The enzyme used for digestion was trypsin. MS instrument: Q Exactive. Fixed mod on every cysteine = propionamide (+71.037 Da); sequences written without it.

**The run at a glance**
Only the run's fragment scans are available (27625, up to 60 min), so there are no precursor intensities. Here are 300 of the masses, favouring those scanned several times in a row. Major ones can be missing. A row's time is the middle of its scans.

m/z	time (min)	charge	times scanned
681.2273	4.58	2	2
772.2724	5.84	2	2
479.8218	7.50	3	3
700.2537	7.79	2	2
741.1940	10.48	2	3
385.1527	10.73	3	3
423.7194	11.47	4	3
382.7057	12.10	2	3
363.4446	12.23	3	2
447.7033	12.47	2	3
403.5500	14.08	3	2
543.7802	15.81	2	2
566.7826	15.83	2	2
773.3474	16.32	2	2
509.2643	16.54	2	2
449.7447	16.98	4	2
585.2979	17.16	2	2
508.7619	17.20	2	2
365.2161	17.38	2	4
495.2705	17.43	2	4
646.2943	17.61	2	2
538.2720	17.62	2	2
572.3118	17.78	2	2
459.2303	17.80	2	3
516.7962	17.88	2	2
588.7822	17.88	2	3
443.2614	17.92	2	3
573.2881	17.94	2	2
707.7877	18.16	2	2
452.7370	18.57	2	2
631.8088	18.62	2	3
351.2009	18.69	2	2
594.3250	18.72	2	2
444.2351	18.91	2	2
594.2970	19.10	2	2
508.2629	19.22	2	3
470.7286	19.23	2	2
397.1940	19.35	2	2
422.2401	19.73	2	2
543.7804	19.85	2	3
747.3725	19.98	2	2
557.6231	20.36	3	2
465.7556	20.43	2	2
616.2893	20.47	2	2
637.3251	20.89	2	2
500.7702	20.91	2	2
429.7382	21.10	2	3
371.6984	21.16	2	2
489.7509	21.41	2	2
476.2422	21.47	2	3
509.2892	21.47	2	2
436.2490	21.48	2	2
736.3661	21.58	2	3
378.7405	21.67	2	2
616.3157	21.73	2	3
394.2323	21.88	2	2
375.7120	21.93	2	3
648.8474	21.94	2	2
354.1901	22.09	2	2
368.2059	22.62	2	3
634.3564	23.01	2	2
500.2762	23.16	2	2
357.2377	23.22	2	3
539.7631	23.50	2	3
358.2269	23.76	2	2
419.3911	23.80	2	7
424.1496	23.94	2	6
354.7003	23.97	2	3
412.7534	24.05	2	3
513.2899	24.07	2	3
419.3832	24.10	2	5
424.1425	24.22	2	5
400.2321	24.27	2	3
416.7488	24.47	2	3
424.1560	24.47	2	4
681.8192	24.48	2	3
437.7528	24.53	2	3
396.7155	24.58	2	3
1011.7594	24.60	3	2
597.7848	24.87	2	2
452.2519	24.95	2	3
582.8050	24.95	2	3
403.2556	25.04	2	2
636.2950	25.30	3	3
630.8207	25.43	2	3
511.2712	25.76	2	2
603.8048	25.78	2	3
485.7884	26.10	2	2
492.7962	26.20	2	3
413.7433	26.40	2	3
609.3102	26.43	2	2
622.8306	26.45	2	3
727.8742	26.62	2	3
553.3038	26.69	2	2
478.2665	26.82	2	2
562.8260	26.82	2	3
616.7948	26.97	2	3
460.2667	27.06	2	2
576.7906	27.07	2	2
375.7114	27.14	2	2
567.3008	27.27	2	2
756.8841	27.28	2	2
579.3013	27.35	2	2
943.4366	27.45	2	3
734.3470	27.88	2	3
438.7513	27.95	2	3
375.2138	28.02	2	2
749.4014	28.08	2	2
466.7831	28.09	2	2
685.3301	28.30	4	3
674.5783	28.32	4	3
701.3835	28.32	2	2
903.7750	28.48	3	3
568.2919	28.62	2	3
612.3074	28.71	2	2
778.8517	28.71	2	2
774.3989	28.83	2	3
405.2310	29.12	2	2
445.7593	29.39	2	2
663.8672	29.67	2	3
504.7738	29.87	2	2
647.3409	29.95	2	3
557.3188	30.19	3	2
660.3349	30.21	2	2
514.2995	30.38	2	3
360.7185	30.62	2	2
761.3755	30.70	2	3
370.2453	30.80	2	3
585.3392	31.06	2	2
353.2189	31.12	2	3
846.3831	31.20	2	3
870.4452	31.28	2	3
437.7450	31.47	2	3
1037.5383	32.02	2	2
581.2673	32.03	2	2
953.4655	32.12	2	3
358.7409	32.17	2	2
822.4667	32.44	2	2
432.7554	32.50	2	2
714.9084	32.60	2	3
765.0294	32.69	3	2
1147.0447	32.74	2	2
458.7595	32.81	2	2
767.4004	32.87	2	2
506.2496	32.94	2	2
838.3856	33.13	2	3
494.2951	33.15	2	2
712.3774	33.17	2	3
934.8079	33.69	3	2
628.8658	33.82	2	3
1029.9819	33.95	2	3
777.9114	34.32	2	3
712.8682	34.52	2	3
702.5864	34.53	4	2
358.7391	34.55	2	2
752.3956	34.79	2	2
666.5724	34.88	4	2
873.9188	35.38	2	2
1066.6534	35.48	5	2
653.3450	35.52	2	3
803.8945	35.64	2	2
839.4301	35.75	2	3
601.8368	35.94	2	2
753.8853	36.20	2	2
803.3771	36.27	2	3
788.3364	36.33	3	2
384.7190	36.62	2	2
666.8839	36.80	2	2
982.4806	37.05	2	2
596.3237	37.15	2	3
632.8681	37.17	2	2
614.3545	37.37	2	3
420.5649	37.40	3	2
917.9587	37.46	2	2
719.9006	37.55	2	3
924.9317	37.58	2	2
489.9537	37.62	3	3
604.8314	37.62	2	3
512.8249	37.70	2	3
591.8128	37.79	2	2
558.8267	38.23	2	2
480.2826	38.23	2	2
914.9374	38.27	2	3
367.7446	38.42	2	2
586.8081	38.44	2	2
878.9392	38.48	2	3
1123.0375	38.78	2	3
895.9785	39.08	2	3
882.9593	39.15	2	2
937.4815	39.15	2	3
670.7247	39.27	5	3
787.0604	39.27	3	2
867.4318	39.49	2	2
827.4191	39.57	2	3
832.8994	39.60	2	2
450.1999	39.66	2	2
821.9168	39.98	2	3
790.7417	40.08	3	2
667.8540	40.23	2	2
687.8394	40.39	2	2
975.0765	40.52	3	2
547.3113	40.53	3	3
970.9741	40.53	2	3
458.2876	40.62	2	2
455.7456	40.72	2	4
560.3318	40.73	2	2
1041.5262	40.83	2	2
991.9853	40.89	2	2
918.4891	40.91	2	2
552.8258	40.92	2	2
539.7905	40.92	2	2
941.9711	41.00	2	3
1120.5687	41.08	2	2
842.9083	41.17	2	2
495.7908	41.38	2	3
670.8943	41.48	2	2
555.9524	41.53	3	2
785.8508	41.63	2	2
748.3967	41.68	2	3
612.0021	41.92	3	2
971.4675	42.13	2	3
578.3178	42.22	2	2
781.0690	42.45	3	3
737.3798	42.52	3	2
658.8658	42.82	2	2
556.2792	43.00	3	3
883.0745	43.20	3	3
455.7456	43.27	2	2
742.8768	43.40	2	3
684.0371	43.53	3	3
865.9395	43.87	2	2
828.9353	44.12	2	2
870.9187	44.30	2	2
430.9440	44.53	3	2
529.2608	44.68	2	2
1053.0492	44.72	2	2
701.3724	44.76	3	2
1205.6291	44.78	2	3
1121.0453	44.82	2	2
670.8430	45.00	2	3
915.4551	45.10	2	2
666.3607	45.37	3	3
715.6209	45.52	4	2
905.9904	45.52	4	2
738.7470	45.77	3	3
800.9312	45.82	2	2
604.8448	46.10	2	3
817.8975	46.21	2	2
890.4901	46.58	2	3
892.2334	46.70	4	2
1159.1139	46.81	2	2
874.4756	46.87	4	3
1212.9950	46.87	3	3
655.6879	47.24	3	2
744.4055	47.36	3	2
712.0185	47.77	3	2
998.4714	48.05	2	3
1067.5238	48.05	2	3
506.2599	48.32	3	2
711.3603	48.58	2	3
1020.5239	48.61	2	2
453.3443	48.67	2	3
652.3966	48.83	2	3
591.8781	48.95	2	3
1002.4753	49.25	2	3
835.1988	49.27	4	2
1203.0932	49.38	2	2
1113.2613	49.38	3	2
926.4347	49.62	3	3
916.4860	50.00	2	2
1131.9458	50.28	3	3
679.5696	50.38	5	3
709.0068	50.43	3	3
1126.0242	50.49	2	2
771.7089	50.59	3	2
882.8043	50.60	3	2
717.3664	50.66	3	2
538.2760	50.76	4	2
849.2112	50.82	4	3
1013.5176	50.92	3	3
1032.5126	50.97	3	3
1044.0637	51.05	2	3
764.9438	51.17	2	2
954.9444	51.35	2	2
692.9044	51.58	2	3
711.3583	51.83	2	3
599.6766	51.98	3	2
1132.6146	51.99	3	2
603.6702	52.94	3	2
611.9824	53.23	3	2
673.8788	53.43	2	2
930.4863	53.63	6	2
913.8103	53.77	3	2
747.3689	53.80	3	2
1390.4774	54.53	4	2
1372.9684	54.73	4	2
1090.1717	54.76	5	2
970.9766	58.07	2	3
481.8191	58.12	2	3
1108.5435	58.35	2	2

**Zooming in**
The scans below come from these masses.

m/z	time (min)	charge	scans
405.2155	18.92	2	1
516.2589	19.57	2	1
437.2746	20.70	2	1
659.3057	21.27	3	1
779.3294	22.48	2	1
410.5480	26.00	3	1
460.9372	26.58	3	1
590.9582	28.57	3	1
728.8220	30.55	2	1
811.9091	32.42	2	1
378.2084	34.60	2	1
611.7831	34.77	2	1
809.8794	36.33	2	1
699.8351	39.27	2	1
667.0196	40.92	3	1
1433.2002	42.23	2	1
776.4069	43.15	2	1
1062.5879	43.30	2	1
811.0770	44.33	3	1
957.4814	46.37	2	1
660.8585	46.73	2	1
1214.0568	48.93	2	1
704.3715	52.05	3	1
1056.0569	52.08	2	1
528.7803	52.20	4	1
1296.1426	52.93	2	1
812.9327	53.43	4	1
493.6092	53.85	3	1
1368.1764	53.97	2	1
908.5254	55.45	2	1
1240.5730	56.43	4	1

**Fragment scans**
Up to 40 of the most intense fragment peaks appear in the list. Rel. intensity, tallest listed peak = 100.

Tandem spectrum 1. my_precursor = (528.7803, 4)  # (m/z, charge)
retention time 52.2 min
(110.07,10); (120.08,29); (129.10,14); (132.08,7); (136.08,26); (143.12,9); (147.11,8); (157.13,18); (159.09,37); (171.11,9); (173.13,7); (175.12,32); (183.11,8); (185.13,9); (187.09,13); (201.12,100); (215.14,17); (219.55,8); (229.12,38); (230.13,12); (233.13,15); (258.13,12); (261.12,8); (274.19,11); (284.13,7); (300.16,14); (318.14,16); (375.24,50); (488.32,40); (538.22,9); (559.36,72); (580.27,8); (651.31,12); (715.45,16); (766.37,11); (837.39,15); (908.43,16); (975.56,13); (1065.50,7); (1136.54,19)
Best hit: DLAWIEEHAAPYGVALTVR as its M+1 isotope
How sure: 0.99
Fragment ions: imm H 110.07, imm Y 136.08, internal-VA-28 143.12, internal-LA-28 157.13, imm W 159.09, internal-VA 171.11, y1 175.12, internal-LA 185.13, a2 201.12, internal-LT 215.14, b2 229.12, internal-AW-28 230.13, internal-PY-28 233.13, internal-AW 258.13, internal-PY 261.12, y2 274.19, b3 300.16, internal-PYG 318.14, y3 375.24, y4 488.32, y5 559.36, y7 715.45, y9 975.56, b9 1065.50, b10 1136.54

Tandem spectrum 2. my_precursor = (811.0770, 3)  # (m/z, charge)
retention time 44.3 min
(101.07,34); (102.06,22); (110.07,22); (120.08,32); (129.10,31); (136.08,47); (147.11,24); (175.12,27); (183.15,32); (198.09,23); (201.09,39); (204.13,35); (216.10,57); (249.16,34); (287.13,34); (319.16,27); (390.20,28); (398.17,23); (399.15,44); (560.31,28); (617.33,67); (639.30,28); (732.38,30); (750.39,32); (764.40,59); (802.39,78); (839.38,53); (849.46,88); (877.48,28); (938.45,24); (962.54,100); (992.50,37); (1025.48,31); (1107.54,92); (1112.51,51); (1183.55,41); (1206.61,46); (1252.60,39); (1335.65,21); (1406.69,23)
Best hit: AGGHLGLSGVLASQASSVAEAYEEK
How sure: 0.90
Fragment ions: a2 101.07, imm E 102.06, imm H 110.07, y1-18 129.10, imm Y 136.08, y1 147.11, internal-ASQ 287.13, y5 639.30, b9-18 732.38, b9 750.39, y7 839.38, b10 849.46, y8 938.45, b11 962.54, y9 1025.48, y10 1112.51, y11 1183.55

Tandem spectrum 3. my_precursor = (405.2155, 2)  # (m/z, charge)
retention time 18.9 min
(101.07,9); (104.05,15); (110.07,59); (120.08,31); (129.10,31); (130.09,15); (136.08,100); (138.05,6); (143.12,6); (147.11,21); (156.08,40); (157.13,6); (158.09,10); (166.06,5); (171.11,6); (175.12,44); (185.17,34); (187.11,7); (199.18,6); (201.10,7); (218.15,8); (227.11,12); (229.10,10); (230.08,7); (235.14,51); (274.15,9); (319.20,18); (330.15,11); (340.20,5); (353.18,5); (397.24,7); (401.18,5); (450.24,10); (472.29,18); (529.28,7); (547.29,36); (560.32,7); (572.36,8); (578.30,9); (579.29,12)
Best hit: YVPMTAK
How sure: 0.98
Fragment ions: imm M 104.05, y1-18 129.10, y1-17 130.09, imm Y 136.08, y1 147.11, internal-PM-28 201.10, y2 218.15, internal-PM 229.10, a2 235.14, y5^2 274.15, y3 319.20, internal-PMT 330.15, y4 450.24, y5-18 529.28, y5 547.29

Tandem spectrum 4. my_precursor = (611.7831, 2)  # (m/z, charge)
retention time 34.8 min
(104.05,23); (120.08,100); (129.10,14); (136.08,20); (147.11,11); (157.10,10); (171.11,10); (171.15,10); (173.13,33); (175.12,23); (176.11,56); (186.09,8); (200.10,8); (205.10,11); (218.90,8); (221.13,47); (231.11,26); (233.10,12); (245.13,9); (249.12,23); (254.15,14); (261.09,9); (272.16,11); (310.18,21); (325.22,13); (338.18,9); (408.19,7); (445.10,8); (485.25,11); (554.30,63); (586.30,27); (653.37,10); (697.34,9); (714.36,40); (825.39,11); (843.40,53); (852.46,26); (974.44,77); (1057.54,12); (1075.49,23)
Best hit: FTMEQTFYR
How sure: 0.99
Fragment ions: imm M 104.05, imm F 120.08, imm Y 136.08, y1 175.12, internal-TM-28 205.10, a2 221.13, b2-18 231.11, internal-TM 233.10, b2 249.12, internal-ME 261.09, y2 338.18, y3 485.25, y4 586.30, y5-17 697.34, y5 714.36, y6-18 825.39, y6 843.40, y7 974.44, y8 1075.49
Probable co-eluting peptide: LGTVAQVPFYK (2+), giving y1 147.11, b2 171.11, b3 272.16, y2 310.18, y4 554.30, y5 653.37, y7 852.46

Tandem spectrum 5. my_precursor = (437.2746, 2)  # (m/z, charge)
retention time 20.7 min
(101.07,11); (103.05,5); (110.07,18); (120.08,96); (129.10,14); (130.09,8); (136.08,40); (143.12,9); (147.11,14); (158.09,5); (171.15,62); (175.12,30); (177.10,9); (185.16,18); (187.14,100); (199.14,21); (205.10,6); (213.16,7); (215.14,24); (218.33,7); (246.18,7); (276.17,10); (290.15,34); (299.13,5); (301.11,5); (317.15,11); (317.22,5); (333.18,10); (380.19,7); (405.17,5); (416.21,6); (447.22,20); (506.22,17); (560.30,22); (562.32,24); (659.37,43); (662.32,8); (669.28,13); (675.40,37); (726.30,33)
Best hit: VVIGSTAVK
How sure: 0.99
Fragment ions: y1-18 129.10, y1-17 130.09, y1 147.11, a2 171.15, b2 199.14, y2 246.18, internal-GSTA 317.15, y3 317.22, y6 562.32, y7 675.40
Probable co-eluting peptide: FGYTDDR (2+), giving y1 175.12, b2 205.10, y2 290.15, y3 405.17, y4 506.22, y5 669.28, y6 726.30

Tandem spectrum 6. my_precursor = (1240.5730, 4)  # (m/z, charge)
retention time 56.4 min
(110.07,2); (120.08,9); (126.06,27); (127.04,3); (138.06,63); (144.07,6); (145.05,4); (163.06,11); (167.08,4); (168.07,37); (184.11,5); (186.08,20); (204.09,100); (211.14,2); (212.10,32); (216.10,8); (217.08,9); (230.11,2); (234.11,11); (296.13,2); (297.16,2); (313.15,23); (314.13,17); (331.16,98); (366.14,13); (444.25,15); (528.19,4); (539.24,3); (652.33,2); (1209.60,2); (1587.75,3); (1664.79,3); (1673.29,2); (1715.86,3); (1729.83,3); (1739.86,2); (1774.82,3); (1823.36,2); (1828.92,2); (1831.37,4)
Best hit: no reliable match

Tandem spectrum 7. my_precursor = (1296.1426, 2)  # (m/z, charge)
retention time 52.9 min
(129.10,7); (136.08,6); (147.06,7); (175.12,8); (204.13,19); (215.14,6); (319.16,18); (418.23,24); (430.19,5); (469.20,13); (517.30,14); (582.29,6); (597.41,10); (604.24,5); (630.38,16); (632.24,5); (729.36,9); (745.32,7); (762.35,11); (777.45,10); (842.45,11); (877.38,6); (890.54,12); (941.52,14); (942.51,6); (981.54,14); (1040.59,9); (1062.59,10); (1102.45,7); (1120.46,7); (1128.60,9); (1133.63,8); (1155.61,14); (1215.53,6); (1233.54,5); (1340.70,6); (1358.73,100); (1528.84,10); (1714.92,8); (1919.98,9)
Best hit: TATCSNLDGEGIPQAGDLFLVVDGK
How sure: 0.99
Fragment ions: y1-18 129.10, y2 204.13, y3 319.16, y4 418.23, internal-PQAGD 469.20, y5 517.30, internal-PQAGDL 582.29, y6 630.38, b6-17 632.24, b7-17 745.32, b7 762.35, y7 777.45, b8 877.38, y8 890.54, y10 1062.59, b11-18 1102.45, b11 1120.46, y11 1133.63, b12-18 1215.53, b12 1233.54, y13 1358.73, y15 1528.84, y17 1714.92

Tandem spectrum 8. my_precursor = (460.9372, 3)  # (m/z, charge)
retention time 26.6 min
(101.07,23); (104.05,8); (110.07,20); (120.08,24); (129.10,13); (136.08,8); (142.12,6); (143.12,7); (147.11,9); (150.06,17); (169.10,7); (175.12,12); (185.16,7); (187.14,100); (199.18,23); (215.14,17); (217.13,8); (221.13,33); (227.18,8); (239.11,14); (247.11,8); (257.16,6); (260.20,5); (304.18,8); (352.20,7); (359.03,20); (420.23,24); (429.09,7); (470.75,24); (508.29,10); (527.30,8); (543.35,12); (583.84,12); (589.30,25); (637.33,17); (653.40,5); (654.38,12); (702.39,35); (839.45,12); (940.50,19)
Best hit: TILITHLQQTGR
How sure: 0.99
Fragment ions: imm Q 101.07, imm H 110.07, y1 175.12, a2 187.14, internal-IL-28 199.18, b2 215.14, internal-IL 227.18, internal-TH 239.11, internal-ITH 352.20, y7^2 420.23, y8^2 470.75, y9^2 527.30, y10^2 583.84, y5 589.30, y6 702.39, y7 839.45, y8 940.50

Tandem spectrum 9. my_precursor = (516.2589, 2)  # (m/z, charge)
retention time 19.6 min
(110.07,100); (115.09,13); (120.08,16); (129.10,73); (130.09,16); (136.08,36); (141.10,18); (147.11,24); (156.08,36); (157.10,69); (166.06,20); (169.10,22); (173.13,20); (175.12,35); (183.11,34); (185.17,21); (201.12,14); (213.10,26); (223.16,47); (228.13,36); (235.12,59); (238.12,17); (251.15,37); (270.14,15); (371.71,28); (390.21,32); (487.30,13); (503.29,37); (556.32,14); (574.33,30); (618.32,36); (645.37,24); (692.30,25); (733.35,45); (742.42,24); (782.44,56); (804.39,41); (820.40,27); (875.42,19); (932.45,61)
Best hit: VGAADDLASGR
How sure: 0.99
Fragment ions: a2 129.10, b2 157.10, y1 175.12, b3 228.13, y4 390.21, y5 503.29, y6 618.32, y7 733.35, y8 804.39, y9 875.42, y10 932.45

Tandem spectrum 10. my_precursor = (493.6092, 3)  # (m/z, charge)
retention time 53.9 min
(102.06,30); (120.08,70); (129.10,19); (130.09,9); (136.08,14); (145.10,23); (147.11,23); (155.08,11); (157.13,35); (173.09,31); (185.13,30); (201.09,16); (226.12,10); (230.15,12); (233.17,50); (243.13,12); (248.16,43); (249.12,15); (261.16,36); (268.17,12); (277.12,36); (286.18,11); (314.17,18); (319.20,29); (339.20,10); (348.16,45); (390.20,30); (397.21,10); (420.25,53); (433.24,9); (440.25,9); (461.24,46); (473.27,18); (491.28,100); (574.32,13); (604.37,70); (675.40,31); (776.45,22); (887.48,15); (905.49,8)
Best hit: IFEALETALATATK
How sure: 0.99
Fragment ions: imm E 102.06, imm F 120.08, y1-18 129.10, y1-17 130.09, internal-TA-28 145.10, y1 147.11, internal-TA-18 155.08, internal-AL-28 157.13, internal-TA 173.09, internal-AL 185.13, internal-EA 201.09, y2-18 230.15, a2 233.17, internal-LE 243.13, y2 248.16, internal-FE-28 249.12, b2 261.16, internal-TAL-18 268.17, internal-FE 277.12, internal-TAL 286.18, internal-EAL 314.17, y3 319.20, internal-FEA 348.16, b3 390.20, y4 420.25, a4 433.24, b4 461.24, y5-18 473.27, y5 491.28, b5 574.32, y6 604.37, y7 675.40, y8 776.45, y9-18 887.48, y9 905.49

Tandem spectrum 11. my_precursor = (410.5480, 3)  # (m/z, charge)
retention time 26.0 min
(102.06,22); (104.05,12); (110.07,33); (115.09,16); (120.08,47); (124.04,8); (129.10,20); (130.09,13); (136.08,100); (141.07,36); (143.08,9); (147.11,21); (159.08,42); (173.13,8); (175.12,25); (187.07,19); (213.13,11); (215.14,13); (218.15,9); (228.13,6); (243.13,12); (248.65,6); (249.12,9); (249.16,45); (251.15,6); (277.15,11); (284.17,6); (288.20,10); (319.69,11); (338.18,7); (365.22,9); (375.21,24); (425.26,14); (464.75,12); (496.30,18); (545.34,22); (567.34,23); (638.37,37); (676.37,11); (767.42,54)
Best hit: GEYIEAAAHLR
How sure: 0.99
Fragment ions: imm E 102.06, imm H 110.07, internal-AA-28 115.09, imm Y 136.08, internal-AA 143.08, a2 159.08, y1 175.12, b2 187.07, y3^2 213.13, internal-IE-28 215.14, internal-IE 243.13, y4^2 248.65, internal-YI-28 249.16, internal-HL 251.15, internal-YI 277.15, y5^2 284.17, y2 288.20, y6^2 319.69, y7-18^2 375.21, y3 425.26, y4 496.30, y5 567.34, y6 638.37, y7 767.42

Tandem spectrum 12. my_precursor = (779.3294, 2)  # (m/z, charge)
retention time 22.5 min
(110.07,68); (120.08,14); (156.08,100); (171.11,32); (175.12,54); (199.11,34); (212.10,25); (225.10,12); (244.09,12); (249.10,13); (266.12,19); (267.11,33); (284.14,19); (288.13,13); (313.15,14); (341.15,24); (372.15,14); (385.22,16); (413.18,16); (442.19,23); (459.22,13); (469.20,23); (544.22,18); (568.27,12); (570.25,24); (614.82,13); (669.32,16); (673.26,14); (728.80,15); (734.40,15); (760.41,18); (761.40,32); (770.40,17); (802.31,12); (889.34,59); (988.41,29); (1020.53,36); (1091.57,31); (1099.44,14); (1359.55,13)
Best hit: TPNEQVSEEMEQH
How sure: 0.99
Fragment ions: imm H 110.07, y1 156.08, a2 171.11, b2 199.11, internal-PN 212.10, internal-NE 244.09, y2-18 266.12, y2-17 267.11, y2 284.14, b3 313.15, internal-PNE 341.15, internal-NEQ 372.15, y3 413.18, b4 442.19, internal-PNEQ 469.20, y4 544.22, internal-PNEQV 568.27, b5 570.25, b6 669.32, y5 673.26, y12^2 728.80, y6 802.31, y7 889.34, y8 988.41, y9-17 1099.44, y11 1359.55

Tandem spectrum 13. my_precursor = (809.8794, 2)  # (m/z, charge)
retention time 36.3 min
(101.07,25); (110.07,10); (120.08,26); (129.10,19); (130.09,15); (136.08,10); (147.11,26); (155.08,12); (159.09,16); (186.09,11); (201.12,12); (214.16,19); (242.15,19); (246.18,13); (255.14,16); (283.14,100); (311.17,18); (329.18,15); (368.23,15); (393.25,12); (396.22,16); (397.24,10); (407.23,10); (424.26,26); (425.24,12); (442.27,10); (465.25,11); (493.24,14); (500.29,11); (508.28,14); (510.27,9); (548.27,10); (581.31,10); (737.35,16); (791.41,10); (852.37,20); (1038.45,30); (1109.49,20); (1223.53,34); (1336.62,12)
Best hit: PGQINAWDNDDFVK
How sure: 0.99
Fragment ions: imm Q 101.07, imm F 120.08, y1-18 129.10, y1-17 130.09, y1 147.11, b2 155.08, imm W 159.09, internal-GQ 186.09, internal-QI-28 214.16, internal-QI 242.15, y2 246.18, a3 255.14, b3 283.14, a4 368.23, y3 393.25, b4 396.22, b5-17 493.24, y4 508.28, b5 510.27, b6 581.31, y6 737.35, y7 852.37, y8 1038.45, y9 1109.49, y10 1223.53, y11 1336.62

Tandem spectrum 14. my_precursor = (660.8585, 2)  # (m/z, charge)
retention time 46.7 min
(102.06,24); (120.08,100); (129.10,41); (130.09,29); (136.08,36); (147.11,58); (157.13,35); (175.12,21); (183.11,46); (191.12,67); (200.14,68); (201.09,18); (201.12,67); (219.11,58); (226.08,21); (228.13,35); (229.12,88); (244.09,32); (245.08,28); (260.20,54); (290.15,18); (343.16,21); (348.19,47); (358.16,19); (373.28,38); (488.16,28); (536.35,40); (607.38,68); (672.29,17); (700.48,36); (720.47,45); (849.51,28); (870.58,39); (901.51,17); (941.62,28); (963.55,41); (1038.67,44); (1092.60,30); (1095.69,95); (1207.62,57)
Best hit: IDENEIAYLLK
How sure: 0.99
Fragment ions: imm E 102.06, y1-18 129.10, y1-17 130.09, imm Y 136.08, y1 147.11, a2 201.12, internal-EN-18 226.08, b2 229.12, internal-EN 244.09, internal-DE 245.08, y2 260.20, internal-IAY 348.19, b3 358.16, y3 373.28, internal-DENE 488.16, y4 536.35, y5 607.38, y6 720.47, y7 849.51, y8 963.55, y9 1092.60, y10 1207.62

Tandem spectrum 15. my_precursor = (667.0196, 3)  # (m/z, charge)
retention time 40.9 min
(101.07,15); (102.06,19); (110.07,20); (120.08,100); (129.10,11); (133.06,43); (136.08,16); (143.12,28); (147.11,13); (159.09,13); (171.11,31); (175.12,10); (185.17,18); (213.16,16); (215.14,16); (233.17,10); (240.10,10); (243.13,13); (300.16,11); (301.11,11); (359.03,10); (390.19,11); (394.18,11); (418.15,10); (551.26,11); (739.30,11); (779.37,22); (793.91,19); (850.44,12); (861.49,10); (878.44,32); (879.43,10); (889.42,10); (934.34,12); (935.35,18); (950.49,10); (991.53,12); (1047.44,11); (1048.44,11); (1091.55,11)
Best hit: VAELSGLTHSAISTIEQDK
How sure: 0.90
Fragment ions: imm Q 101.07, imm E 102.06, imm H 110.07, y1-18 129.10, a2 143.12, y1 147.11, b2 171.11, b3 300.16, y15^2 793.91, y16^2 850.44, y18^2 950.49, y10 1091.55

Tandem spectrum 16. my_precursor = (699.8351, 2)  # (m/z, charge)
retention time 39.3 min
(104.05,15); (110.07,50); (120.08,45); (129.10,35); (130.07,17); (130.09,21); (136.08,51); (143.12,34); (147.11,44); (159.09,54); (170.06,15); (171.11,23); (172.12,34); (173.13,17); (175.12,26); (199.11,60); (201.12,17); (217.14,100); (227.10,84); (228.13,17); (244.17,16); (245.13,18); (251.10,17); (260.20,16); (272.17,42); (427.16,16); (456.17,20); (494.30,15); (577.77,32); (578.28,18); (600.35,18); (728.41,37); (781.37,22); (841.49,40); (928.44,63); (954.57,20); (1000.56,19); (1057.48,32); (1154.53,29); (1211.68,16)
Best hit: MIPEFGDDAYIK
How sure: 0.99
Fragment ions: imm M 104.05, imm F 120.08, y1-18 129.10, y1-17 130.09, imm Y 136.08, y1 147.11, a2 217.14, b2 245.13, y2 260.20, y4 494.30, y10^2 577.77, y7 781.37, y8 928.44, y9 1057.48, y10 1154.53

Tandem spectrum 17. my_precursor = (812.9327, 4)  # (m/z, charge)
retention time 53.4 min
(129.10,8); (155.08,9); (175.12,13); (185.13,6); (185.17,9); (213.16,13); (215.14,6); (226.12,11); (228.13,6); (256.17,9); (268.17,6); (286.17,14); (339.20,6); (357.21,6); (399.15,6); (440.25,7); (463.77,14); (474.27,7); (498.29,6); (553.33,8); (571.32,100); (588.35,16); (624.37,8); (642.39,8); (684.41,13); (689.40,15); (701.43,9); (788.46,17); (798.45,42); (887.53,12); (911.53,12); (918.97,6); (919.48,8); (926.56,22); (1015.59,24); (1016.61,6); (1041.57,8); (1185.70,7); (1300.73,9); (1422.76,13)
Best hit: AALTTLALAQEESLGDNKPADDLLNLPGLER
How sure: 0.90
Fragment ions: internal-PG 155.08, y1 175.12, internal-AL 185.13, internal-LT 215.14, internal-LN 228.13, b3 256.17, internal-LPG 268.17, y5^2 286.17, b4-18 339.20, b4 357.21, internal-PADD 399.15, b5-18 440.25, y4 474.27, b6-18 553.33, y5 571.32, b7-18 624.37, b7 642.39, y6 684.41, y7 798.45, y8 911.53, y17^2 918.97, y17^2 isotope 919.48, y13 1422.76
Probable co-eluting peptide: LVLDGIQVVGSLVGTR (2+), giving b2 213.16, b5 498.29, y7 689.40, y8 788.46, y9 887.53, y10 1015.59, y12 1185.70, y13 1300.73

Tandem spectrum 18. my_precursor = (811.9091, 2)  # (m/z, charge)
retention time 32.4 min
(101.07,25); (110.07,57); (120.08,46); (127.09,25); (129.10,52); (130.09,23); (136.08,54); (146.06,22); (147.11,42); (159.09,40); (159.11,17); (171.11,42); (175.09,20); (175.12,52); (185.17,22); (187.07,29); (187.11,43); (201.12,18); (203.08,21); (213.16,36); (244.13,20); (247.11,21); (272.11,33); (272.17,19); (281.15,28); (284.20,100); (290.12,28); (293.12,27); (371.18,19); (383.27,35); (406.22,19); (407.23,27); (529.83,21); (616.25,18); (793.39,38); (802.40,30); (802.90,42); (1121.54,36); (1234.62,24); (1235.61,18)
Best hit: AMSVLGNDWNKPYK
How sure: 0.90
Fragment ions: y1-18 129.10, y1-17 130.09, imm Y 136.08, y1 147.11, imm W 159.09, a2 175.09, b2 203.08, b3-18 272.11, b3 290.12, b4-18 371.18, y3 407.23, prec-18^2 802.90, y9 1121.54, y10 1234.62

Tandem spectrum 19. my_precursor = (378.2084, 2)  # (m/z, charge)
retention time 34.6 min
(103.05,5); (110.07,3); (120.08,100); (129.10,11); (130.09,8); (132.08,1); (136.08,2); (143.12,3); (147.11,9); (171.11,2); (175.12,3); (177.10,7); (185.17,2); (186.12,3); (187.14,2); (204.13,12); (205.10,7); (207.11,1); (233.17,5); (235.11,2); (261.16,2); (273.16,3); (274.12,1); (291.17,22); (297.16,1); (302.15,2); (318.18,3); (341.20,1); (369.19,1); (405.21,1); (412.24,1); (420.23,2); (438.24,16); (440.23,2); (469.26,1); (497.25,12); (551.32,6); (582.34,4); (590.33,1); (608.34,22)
Best hit: FGLFSGK
How sure: 0.99
Fragment ions: imm F 120.08, y1-18 129.10, y1-17 130.09, internal-GL-28 143.12, y1 147.11, internal-GL 171.11, a2 177.10, y2-18 186.12, y2 204.13, b2 205.10, internal-FS-28 207.11, internal-LF-28 233.17, internal-FS 235.11, internal-LF 261.16, y3-18 273.16, y3 291.17, b3 318.18, internal-GLFS 405.21, y4-18 420.23, y4 438.24, y5 551.32, y6-18 590.33, y6 608.34

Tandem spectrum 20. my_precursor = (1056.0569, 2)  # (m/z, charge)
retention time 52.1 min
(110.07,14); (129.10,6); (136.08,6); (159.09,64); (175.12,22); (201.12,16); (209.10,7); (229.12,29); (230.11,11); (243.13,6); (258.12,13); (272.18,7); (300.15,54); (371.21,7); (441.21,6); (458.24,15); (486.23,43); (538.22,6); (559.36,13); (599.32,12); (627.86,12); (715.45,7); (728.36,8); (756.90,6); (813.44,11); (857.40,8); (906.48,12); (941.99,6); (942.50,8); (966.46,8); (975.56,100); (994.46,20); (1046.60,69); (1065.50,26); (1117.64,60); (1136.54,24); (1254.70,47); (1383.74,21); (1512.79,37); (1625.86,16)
Best hit: DLAWIEEHAAPYGVALTVR
How sure: 0.99
Fragment ions: imm H 110.07, imm Y 136.08, imm W 159.09, y1 175.12, a2 201.12, internal-HA 209.10, b2 229.12, internal-IE 243.13, internal-AW 258.12, b3 300.15, internal-LAW 371.21, a4 458.24, b4 486.23, y5 559.36, b5 599.32, y12^2 627.86, y7 715.45, b6 728.36, y14^2 756.90, y15^2 813.44, b7 857.40, y16^2 906.48, y17^2 941.99, y17^2 isotope 942.50, y9 975.56, b8 994.46, y10 1046.60, b9 1065.50, y11 1117.64, b10 1136.54, y12 1254.70, y13 1383.74, y14 1512.79, y15 1625.86

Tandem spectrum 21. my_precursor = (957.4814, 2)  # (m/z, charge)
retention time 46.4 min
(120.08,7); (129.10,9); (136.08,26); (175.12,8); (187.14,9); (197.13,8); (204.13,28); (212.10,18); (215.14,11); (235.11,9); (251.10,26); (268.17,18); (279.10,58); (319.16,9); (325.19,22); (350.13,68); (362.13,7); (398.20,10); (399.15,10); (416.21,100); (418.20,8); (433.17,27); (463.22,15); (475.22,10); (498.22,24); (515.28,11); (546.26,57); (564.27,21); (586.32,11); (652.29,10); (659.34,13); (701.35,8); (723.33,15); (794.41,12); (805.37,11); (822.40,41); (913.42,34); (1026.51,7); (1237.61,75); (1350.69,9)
Best hit: DYALTLPNLPDDAVPDGK
How sure: 0.99
Fragment ions: y1-18 129.10, imm Y 136.08, internal-LT-28 187.14, internal-VP 197.13, y2 204.13, internal-PN 212.10, internal-LT 215.14, internal-YA 235.11, a2 251.10, internal-AVP 268.17, b2 279.10, y3 319.16, internal-LPN 325.19, b3 350.13, y4-18 398.20, internal-PDDA 399.15, y4 416.21, b4 463.22, internal-PDDAV 498.22, y5 515.28, b5-18 546.26, b5 564.27, y6 586.32, internal-PNLPDD 652.29, b6-18 659.34, y7 701.35, y9 913.42, y10 1026.51, y12 1237.61, y13 1350.69

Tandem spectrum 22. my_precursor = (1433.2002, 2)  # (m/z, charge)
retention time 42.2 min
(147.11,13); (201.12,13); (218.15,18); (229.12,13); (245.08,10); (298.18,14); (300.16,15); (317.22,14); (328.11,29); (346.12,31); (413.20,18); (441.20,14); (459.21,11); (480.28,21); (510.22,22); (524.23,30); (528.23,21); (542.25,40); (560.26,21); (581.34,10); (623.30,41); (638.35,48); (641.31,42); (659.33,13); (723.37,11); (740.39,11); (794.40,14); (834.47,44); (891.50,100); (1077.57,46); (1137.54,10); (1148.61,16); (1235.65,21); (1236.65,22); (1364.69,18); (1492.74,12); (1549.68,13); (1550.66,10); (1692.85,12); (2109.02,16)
Best hit: EDTITVVGGSNTAQQESAWGPVGTYVAK
How sure: 0.99
Fragment ions: y1 147.11, y2-17 201.12, y2 218.15, b2 245.08, y3 317.22, b3-18 328.11, b3 346.12, b4-18 441.20, b4 459.21, y4 480.28, b5-18 542.25, b5 560.26, y6 638.35, b6-18 641.31, b6 659.33, b7-18 740.39, y8 834.47, y9 891.50, y10 1077.57, y11 1148.61, y12 1235.65, y12 isotope 1236.65, y13 1364.69, y14 1492.74

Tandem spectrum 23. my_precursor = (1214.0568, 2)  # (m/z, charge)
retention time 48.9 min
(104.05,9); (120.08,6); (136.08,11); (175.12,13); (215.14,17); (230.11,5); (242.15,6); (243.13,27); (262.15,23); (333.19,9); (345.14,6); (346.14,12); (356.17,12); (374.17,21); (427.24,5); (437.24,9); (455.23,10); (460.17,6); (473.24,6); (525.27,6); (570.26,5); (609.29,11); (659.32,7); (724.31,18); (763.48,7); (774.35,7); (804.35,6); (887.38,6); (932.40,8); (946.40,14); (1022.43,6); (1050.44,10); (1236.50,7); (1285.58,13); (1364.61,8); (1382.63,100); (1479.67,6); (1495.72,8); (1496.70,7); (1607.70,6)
Best hit: EIMVDSEQLPPLEGDDYYWK
How sure: 0.99
Fragment ions: imm M 104.05, imm Y 136.08, a2 215.14, internal-QL 242.15, b2 243.13, y2 333.19, internal-SEQ 345.14, internal-MVD 346.14, b3-18 356.17, b3 374.17, internal-PPLE 437.24, b4-18 455.23, internal-DSEQ 460.17, b4 473.24, b5-18 570.26, internal-PPLEGD 609.29, y4 659.32, y5 774.35, b7 804.35, b8 932.40, y7 946.40, y10 1285.58, y11-18 1364.61, y11 1382.63, y12 1495.72

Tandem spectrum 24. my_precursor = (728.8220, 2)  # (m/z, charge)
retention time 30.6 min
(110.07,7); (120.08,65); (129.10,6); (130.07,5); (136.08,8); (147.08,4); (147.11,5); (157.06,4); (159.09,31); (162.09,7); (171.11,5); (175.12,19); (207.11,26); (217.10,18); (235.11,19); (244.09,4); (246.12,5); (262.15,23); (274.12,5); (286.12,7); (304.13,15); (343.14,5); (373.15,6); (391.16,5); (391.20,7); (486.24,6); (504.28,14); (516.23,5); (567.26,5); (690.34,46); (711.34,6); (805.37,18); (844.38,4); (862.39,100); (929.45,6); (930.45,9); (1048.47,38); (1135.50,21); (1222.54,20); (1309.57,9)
Best hit: FSSSWGDGEIESR
How sure: 0.99
Fragment ions: imm F 120.08, imm W 159.09, y1 175.12, a2 207.11, b2-18 217.10, b2 235.11, internal-SW-28 246.12, y2 262.15, internal-SW 274.12, b3-18 304.13, y3 391.20, y4 504.28, y9-17^2 516.23, y6 690.34, y7 805.37, y8-18 844.38, y8 862.39, y9 1048.47, y10 1135.50, y11 1222.54, y12 1309.57

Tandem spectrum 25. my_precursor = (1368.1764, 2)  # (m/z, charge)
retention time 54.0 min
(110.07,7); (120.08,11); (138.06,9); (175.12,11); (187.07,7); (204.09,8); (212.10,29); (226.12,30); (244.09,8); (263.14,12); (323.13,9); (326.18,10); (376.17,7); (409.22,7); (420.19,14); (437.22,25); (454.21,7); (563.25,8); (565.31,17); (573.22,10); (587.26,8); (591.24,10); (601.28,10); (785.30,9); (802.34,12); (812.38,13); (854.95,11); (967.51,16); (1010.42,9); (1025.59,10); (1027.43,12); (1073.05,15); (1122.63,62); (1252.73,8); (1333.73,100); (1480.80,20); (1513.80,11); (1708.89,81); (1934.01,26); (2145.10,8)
Best hit: GEGFAEPNPQPMFPNPPGLLRPEPF
How sure: 0.90
Fragment ions: imm F 120.08, b2 187.07, internal-PN 212.10, internal-PQ 226.12, b3 244.09, y2 263.14, internal-PMF 376.17, internal-PNPQ 437.22, internal-PQPM 454.21, a6 563.25, internal-PMFPN 587.26, b6 591.24, internal-PQPMF 601.28, b8-17 785.30, b8 802.34, y15^2 854.95, y17^2 967.51, b10-17 1010.42, y9 1025.59, b10 1027.43, y19^2 1073.05, y10 1122.63, y12 1333.73, y13 1480.80, y15 1708.89, y17 1934.01, y19 2145.10

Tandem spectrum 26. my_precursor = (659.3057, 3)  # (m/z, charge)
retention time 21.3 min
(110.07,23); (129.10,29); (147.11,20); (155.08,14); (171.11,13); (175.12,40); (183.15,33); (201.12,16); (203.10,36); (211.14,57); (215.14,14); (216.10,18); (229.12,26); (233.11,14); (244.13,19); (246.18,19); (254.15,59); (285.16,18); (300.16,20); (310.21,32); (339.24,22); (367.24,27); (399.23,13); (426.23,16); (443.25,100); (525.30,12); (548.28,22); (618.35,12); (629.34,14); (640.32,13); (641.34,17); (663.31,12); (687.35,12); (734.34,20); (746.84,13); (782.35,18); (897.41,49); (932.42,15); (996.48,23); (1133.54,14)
Best hit: LGNQANNMHVYADSTGQR
How sure: 0.99
Fragment ions: imm H 110.07, b2 171.11, y1 175.12, b3 285.16, y5 548.28, y6 663.31, y7 734.34, y13^2 746.84, y14^2 782.35, y8 897.41, y9 996.48, y10 1133.54

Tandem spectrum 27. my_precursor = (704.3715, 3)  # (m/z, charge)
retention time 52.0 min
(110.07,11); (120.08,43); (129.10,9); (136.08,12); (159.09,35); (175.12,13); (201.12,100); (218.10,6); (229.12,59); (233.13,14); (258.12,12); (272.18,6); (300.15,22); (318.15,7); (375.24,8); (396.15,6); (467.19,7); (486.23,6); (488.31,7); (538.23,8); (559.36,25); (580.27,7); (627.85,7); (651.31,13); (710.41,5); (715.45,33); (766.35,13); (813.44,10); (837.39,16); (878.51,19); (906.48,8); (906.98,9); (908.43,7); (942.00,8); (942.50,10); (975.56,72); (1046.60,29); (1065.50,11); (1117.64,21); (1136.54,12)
Same neutral mass as scan 20, in a different charge state and at about the same time. Recurring here: scan 20's y7, y9, y10, y11, y12^2, y15^2, y16^2 and y17^2.
Best hit: DLAWIEEHAAPYGVALTVR
How sure: 0.99
Fragment ions: imm H 110.07, imm Y 136.08, imm W 159.09, y1 175.12, a2 201.12, b2 229.12, internal-AW 258.12, b3 300.15, internal-PYG 318.15, y3 375.24, internal-EEH 396.15, internal-EEHA 467.19, b4 486.23, y5 559.36, y12^2 627.85, y7 715.45, y15^2 813.44, y8 878.51, y16^2 906.48, y16^2 isotope 906.98, y17^2 942.00, y17^2 isotope 942.50, y9 975.56, y10 1046.60, b9 1065.50, y11 1117.64, b10 1136.54

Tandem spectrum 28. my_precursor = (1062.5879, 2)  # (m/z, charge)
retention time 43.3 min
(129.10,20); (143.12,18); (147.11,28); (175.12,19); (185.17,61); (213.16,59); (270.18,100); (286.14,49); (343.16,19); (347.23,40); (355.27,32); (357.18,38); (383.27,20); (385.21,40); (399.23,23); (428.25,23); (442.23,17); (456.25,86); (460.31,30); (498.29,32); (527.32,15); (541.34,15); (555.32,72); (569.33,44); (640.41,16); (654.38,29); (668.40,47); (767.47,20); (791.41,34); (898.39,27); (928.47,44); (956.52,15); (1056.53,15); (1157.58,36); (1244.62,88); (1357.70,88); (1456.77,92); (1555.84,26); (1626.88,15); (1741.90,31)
Best hit: IVGIDAVVLSTQHSEDISLK
How sure: 0.99
Fragment ions: y1-18 129.10, y1 147.11, a2 185.17, b2 213.16, b3 270.18, internal-GID 286.14, y3 347.23, a4 355.27, internal-GIDA 357.18, b4 383.27, internal-VGID 385.21, internal-IDAV 399.23, y4 460.31, b5 498.29, a6 541.34, b6 569.33, a7 640.41, b7 668.40, b8 767.47, y7 791.41, y8 928.47, y18^2 956.52, y9 1056.53, y10 1157.58, y11 1244.62, y12 1357.70, y13 1456.77, y14 1555.84, y15 1626.88, y16 1741.90

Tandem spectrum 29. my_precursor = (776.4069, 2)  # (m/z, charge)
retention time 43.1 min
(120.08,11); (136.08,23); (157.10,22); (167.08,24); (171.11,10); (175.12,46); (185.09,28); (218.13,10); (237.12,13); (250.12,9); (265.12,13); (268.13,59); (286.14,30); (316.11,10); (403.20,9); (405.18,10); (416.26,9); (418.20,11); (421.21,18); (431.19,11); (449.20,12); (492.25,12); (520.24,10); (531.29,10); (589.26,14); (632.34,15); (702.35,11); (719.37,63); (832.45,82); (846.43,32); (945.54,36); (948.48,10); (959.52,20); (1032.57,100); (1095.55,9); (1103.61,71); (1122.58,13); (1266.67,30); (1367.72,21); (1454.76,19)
Best hit: PSTYASIISTIQDR
How sure: 0.99
Fragment ions: imm Y 136.08, a2 157.10, b2-18 167.08, y1 175.12, b2 185.09, internal-TY-28 237.12, internal-TY 265.12, b3-18 268.13, b3 286.14, y3 418.20, a4 421.21, b4-18 431.19, b4 449.20, a5 492.25, b5 520.24, y4 531.29, b6-18 589.26, y5 632.34, b7-18 702.35, y6 719.37, y7 832.45, y8 945.54, y9 1032.57, y10 1103.61, y11 1266.67, y12 1367.72, y13 1454.76

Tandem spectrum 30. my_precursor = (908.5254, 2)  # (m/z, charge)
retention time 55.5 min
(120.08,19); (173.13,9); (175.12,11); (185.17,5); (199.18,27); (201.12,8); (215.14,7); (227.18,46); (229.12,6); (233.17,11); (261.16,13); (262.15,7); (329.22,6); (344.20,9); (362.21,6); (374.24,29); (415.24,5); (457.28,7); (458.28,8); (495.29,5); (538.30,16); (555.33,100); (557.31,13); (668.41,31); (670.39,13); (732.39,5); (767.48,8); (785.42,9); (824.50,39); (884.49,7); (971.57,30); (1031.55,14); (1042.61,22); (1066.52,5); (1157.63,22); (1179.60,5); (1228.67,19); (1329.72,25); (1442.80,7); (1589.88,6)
Best hit: IIFLTADAFGVLPPVSR
How sure: 0.99
Fragment ions: imm F 120.08, y1 175.12, a2 199.18, internal-LT 215.14, b2 227.18, internal-IF-28 233.17, internal-IF 261.16, y2 262.15, internal-FLT-18 344.20, internal-FLT 362.21, b3 374.24, y4 458.28, y5-17 538.30, y5 555.33, y6 668.41, y7 767.48, y8 824.50, y9 971.57, b10-18 1031.55, y10 1042.61, y11 1157.63, y12 1228.67, y13 1329.72, y14 1442.80, y15 1589.88

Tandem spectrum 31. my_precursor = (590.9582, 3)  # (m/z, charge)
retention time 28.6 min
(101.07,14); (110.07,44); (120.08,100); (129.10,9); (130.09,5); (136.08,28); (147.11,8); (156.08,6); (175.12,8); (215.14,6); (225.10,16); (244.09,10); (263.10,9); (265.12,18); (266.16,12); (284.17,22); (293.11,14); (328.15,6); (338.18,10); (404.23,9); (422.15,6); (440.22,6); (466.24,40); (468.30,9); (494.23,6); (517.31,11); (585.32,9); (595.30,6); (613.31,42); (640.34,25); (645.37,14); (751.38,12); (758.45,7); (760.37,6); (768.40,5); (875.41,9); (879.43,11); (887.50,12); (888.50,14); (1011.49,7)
Best hit: HSIQFFDQQGDALHK
How sure: 0.99
Fragment ions: imm Q 101.07, imm H 110.07, imm F 120.08, y1-18 129.10, y1-17 130.09, y1 147.11, b2 225.10, internal-DQ 244.09, internal-FD 263.10, y2-18 266.16, y2 284.17, b3 338.18, y8-17^2 440.22, b4 466.24, y4 468.30, a5 585.32, b5-18 595.30, b5 613.31, y6 640.34, y7-17 751.38, y7 768.40, b7 875.41, y8-17 879.43, y9 1011.49
Probable co-eluting peptide: YEELQITAGR (2+), giving y1 175.12, b2 293.11, y4 404.23, b3 422.15, y5 517.31, y6 645.37, y7 758.45, y8 887.50

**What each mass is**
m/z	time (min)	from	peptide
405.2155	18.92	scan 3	YVPMTAK
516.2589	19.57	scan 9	VGAADDLASGR
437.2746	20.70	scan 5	VVIGSTAVK
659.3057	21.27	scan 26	LGNQANNMHVYADSTGQR
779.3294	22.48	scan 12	TPNEQVSEEMEQH
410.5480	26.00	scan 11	GEYIEAAAHLR
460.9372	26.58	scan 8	TILITHLQQTGR
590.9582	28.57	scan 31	HSIQFFDQQGDALHK
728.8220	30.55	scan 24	FSSSWGDGEIESR
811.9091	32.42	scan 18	AMSVLGNDWNKPYK
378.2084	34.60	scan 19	FGLFSGK
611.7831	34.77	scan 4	FTMEQTFYR
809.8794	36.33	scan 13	PGQINAWDNDDFVK
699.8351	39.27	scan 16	MIPEFGDDAYIK
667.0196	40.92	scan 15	VAELSGLTHSAISTIEQDK
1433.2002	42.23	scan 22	EDTITVVGGSNTAQQESAWGPVGTYVAK
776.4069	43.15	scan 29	PSTYASIISTIQDR
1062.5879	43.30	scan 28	IVGIDAVVLSTQHSEDISLK
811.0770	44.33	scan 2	AGGHLGLSGVLASQASSVAEAYEEK
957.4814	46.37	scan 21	DYALTLPNLPDDAVPDGK
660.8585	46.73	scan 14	IDENEIAYLLK
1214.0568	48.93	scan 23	EIMVDSEQLPPLEGDDYYWK
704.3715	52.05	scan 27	DLAWIEEHAAPYGVALTVR
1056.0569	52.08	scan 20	DLAWIEEHAAPYGVALTVR
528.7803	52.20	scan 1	DLAWIEEHAAPYGVALTVR as its M+1 isotope
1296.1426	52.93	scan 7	TATCSNLDGEGIPQAGDLFLVVDGK
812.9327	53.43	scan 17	AALTTLALAQEESLGDNKPADDLLNLPGLER
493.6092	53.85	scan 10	IFEALETALATATK
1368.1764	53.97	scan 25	GEGFAEPNPQPMFPNPPGLLRPEPF
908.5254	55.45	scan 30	IIFLTADAFGVLPPVSR
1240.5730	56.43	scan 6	not assigned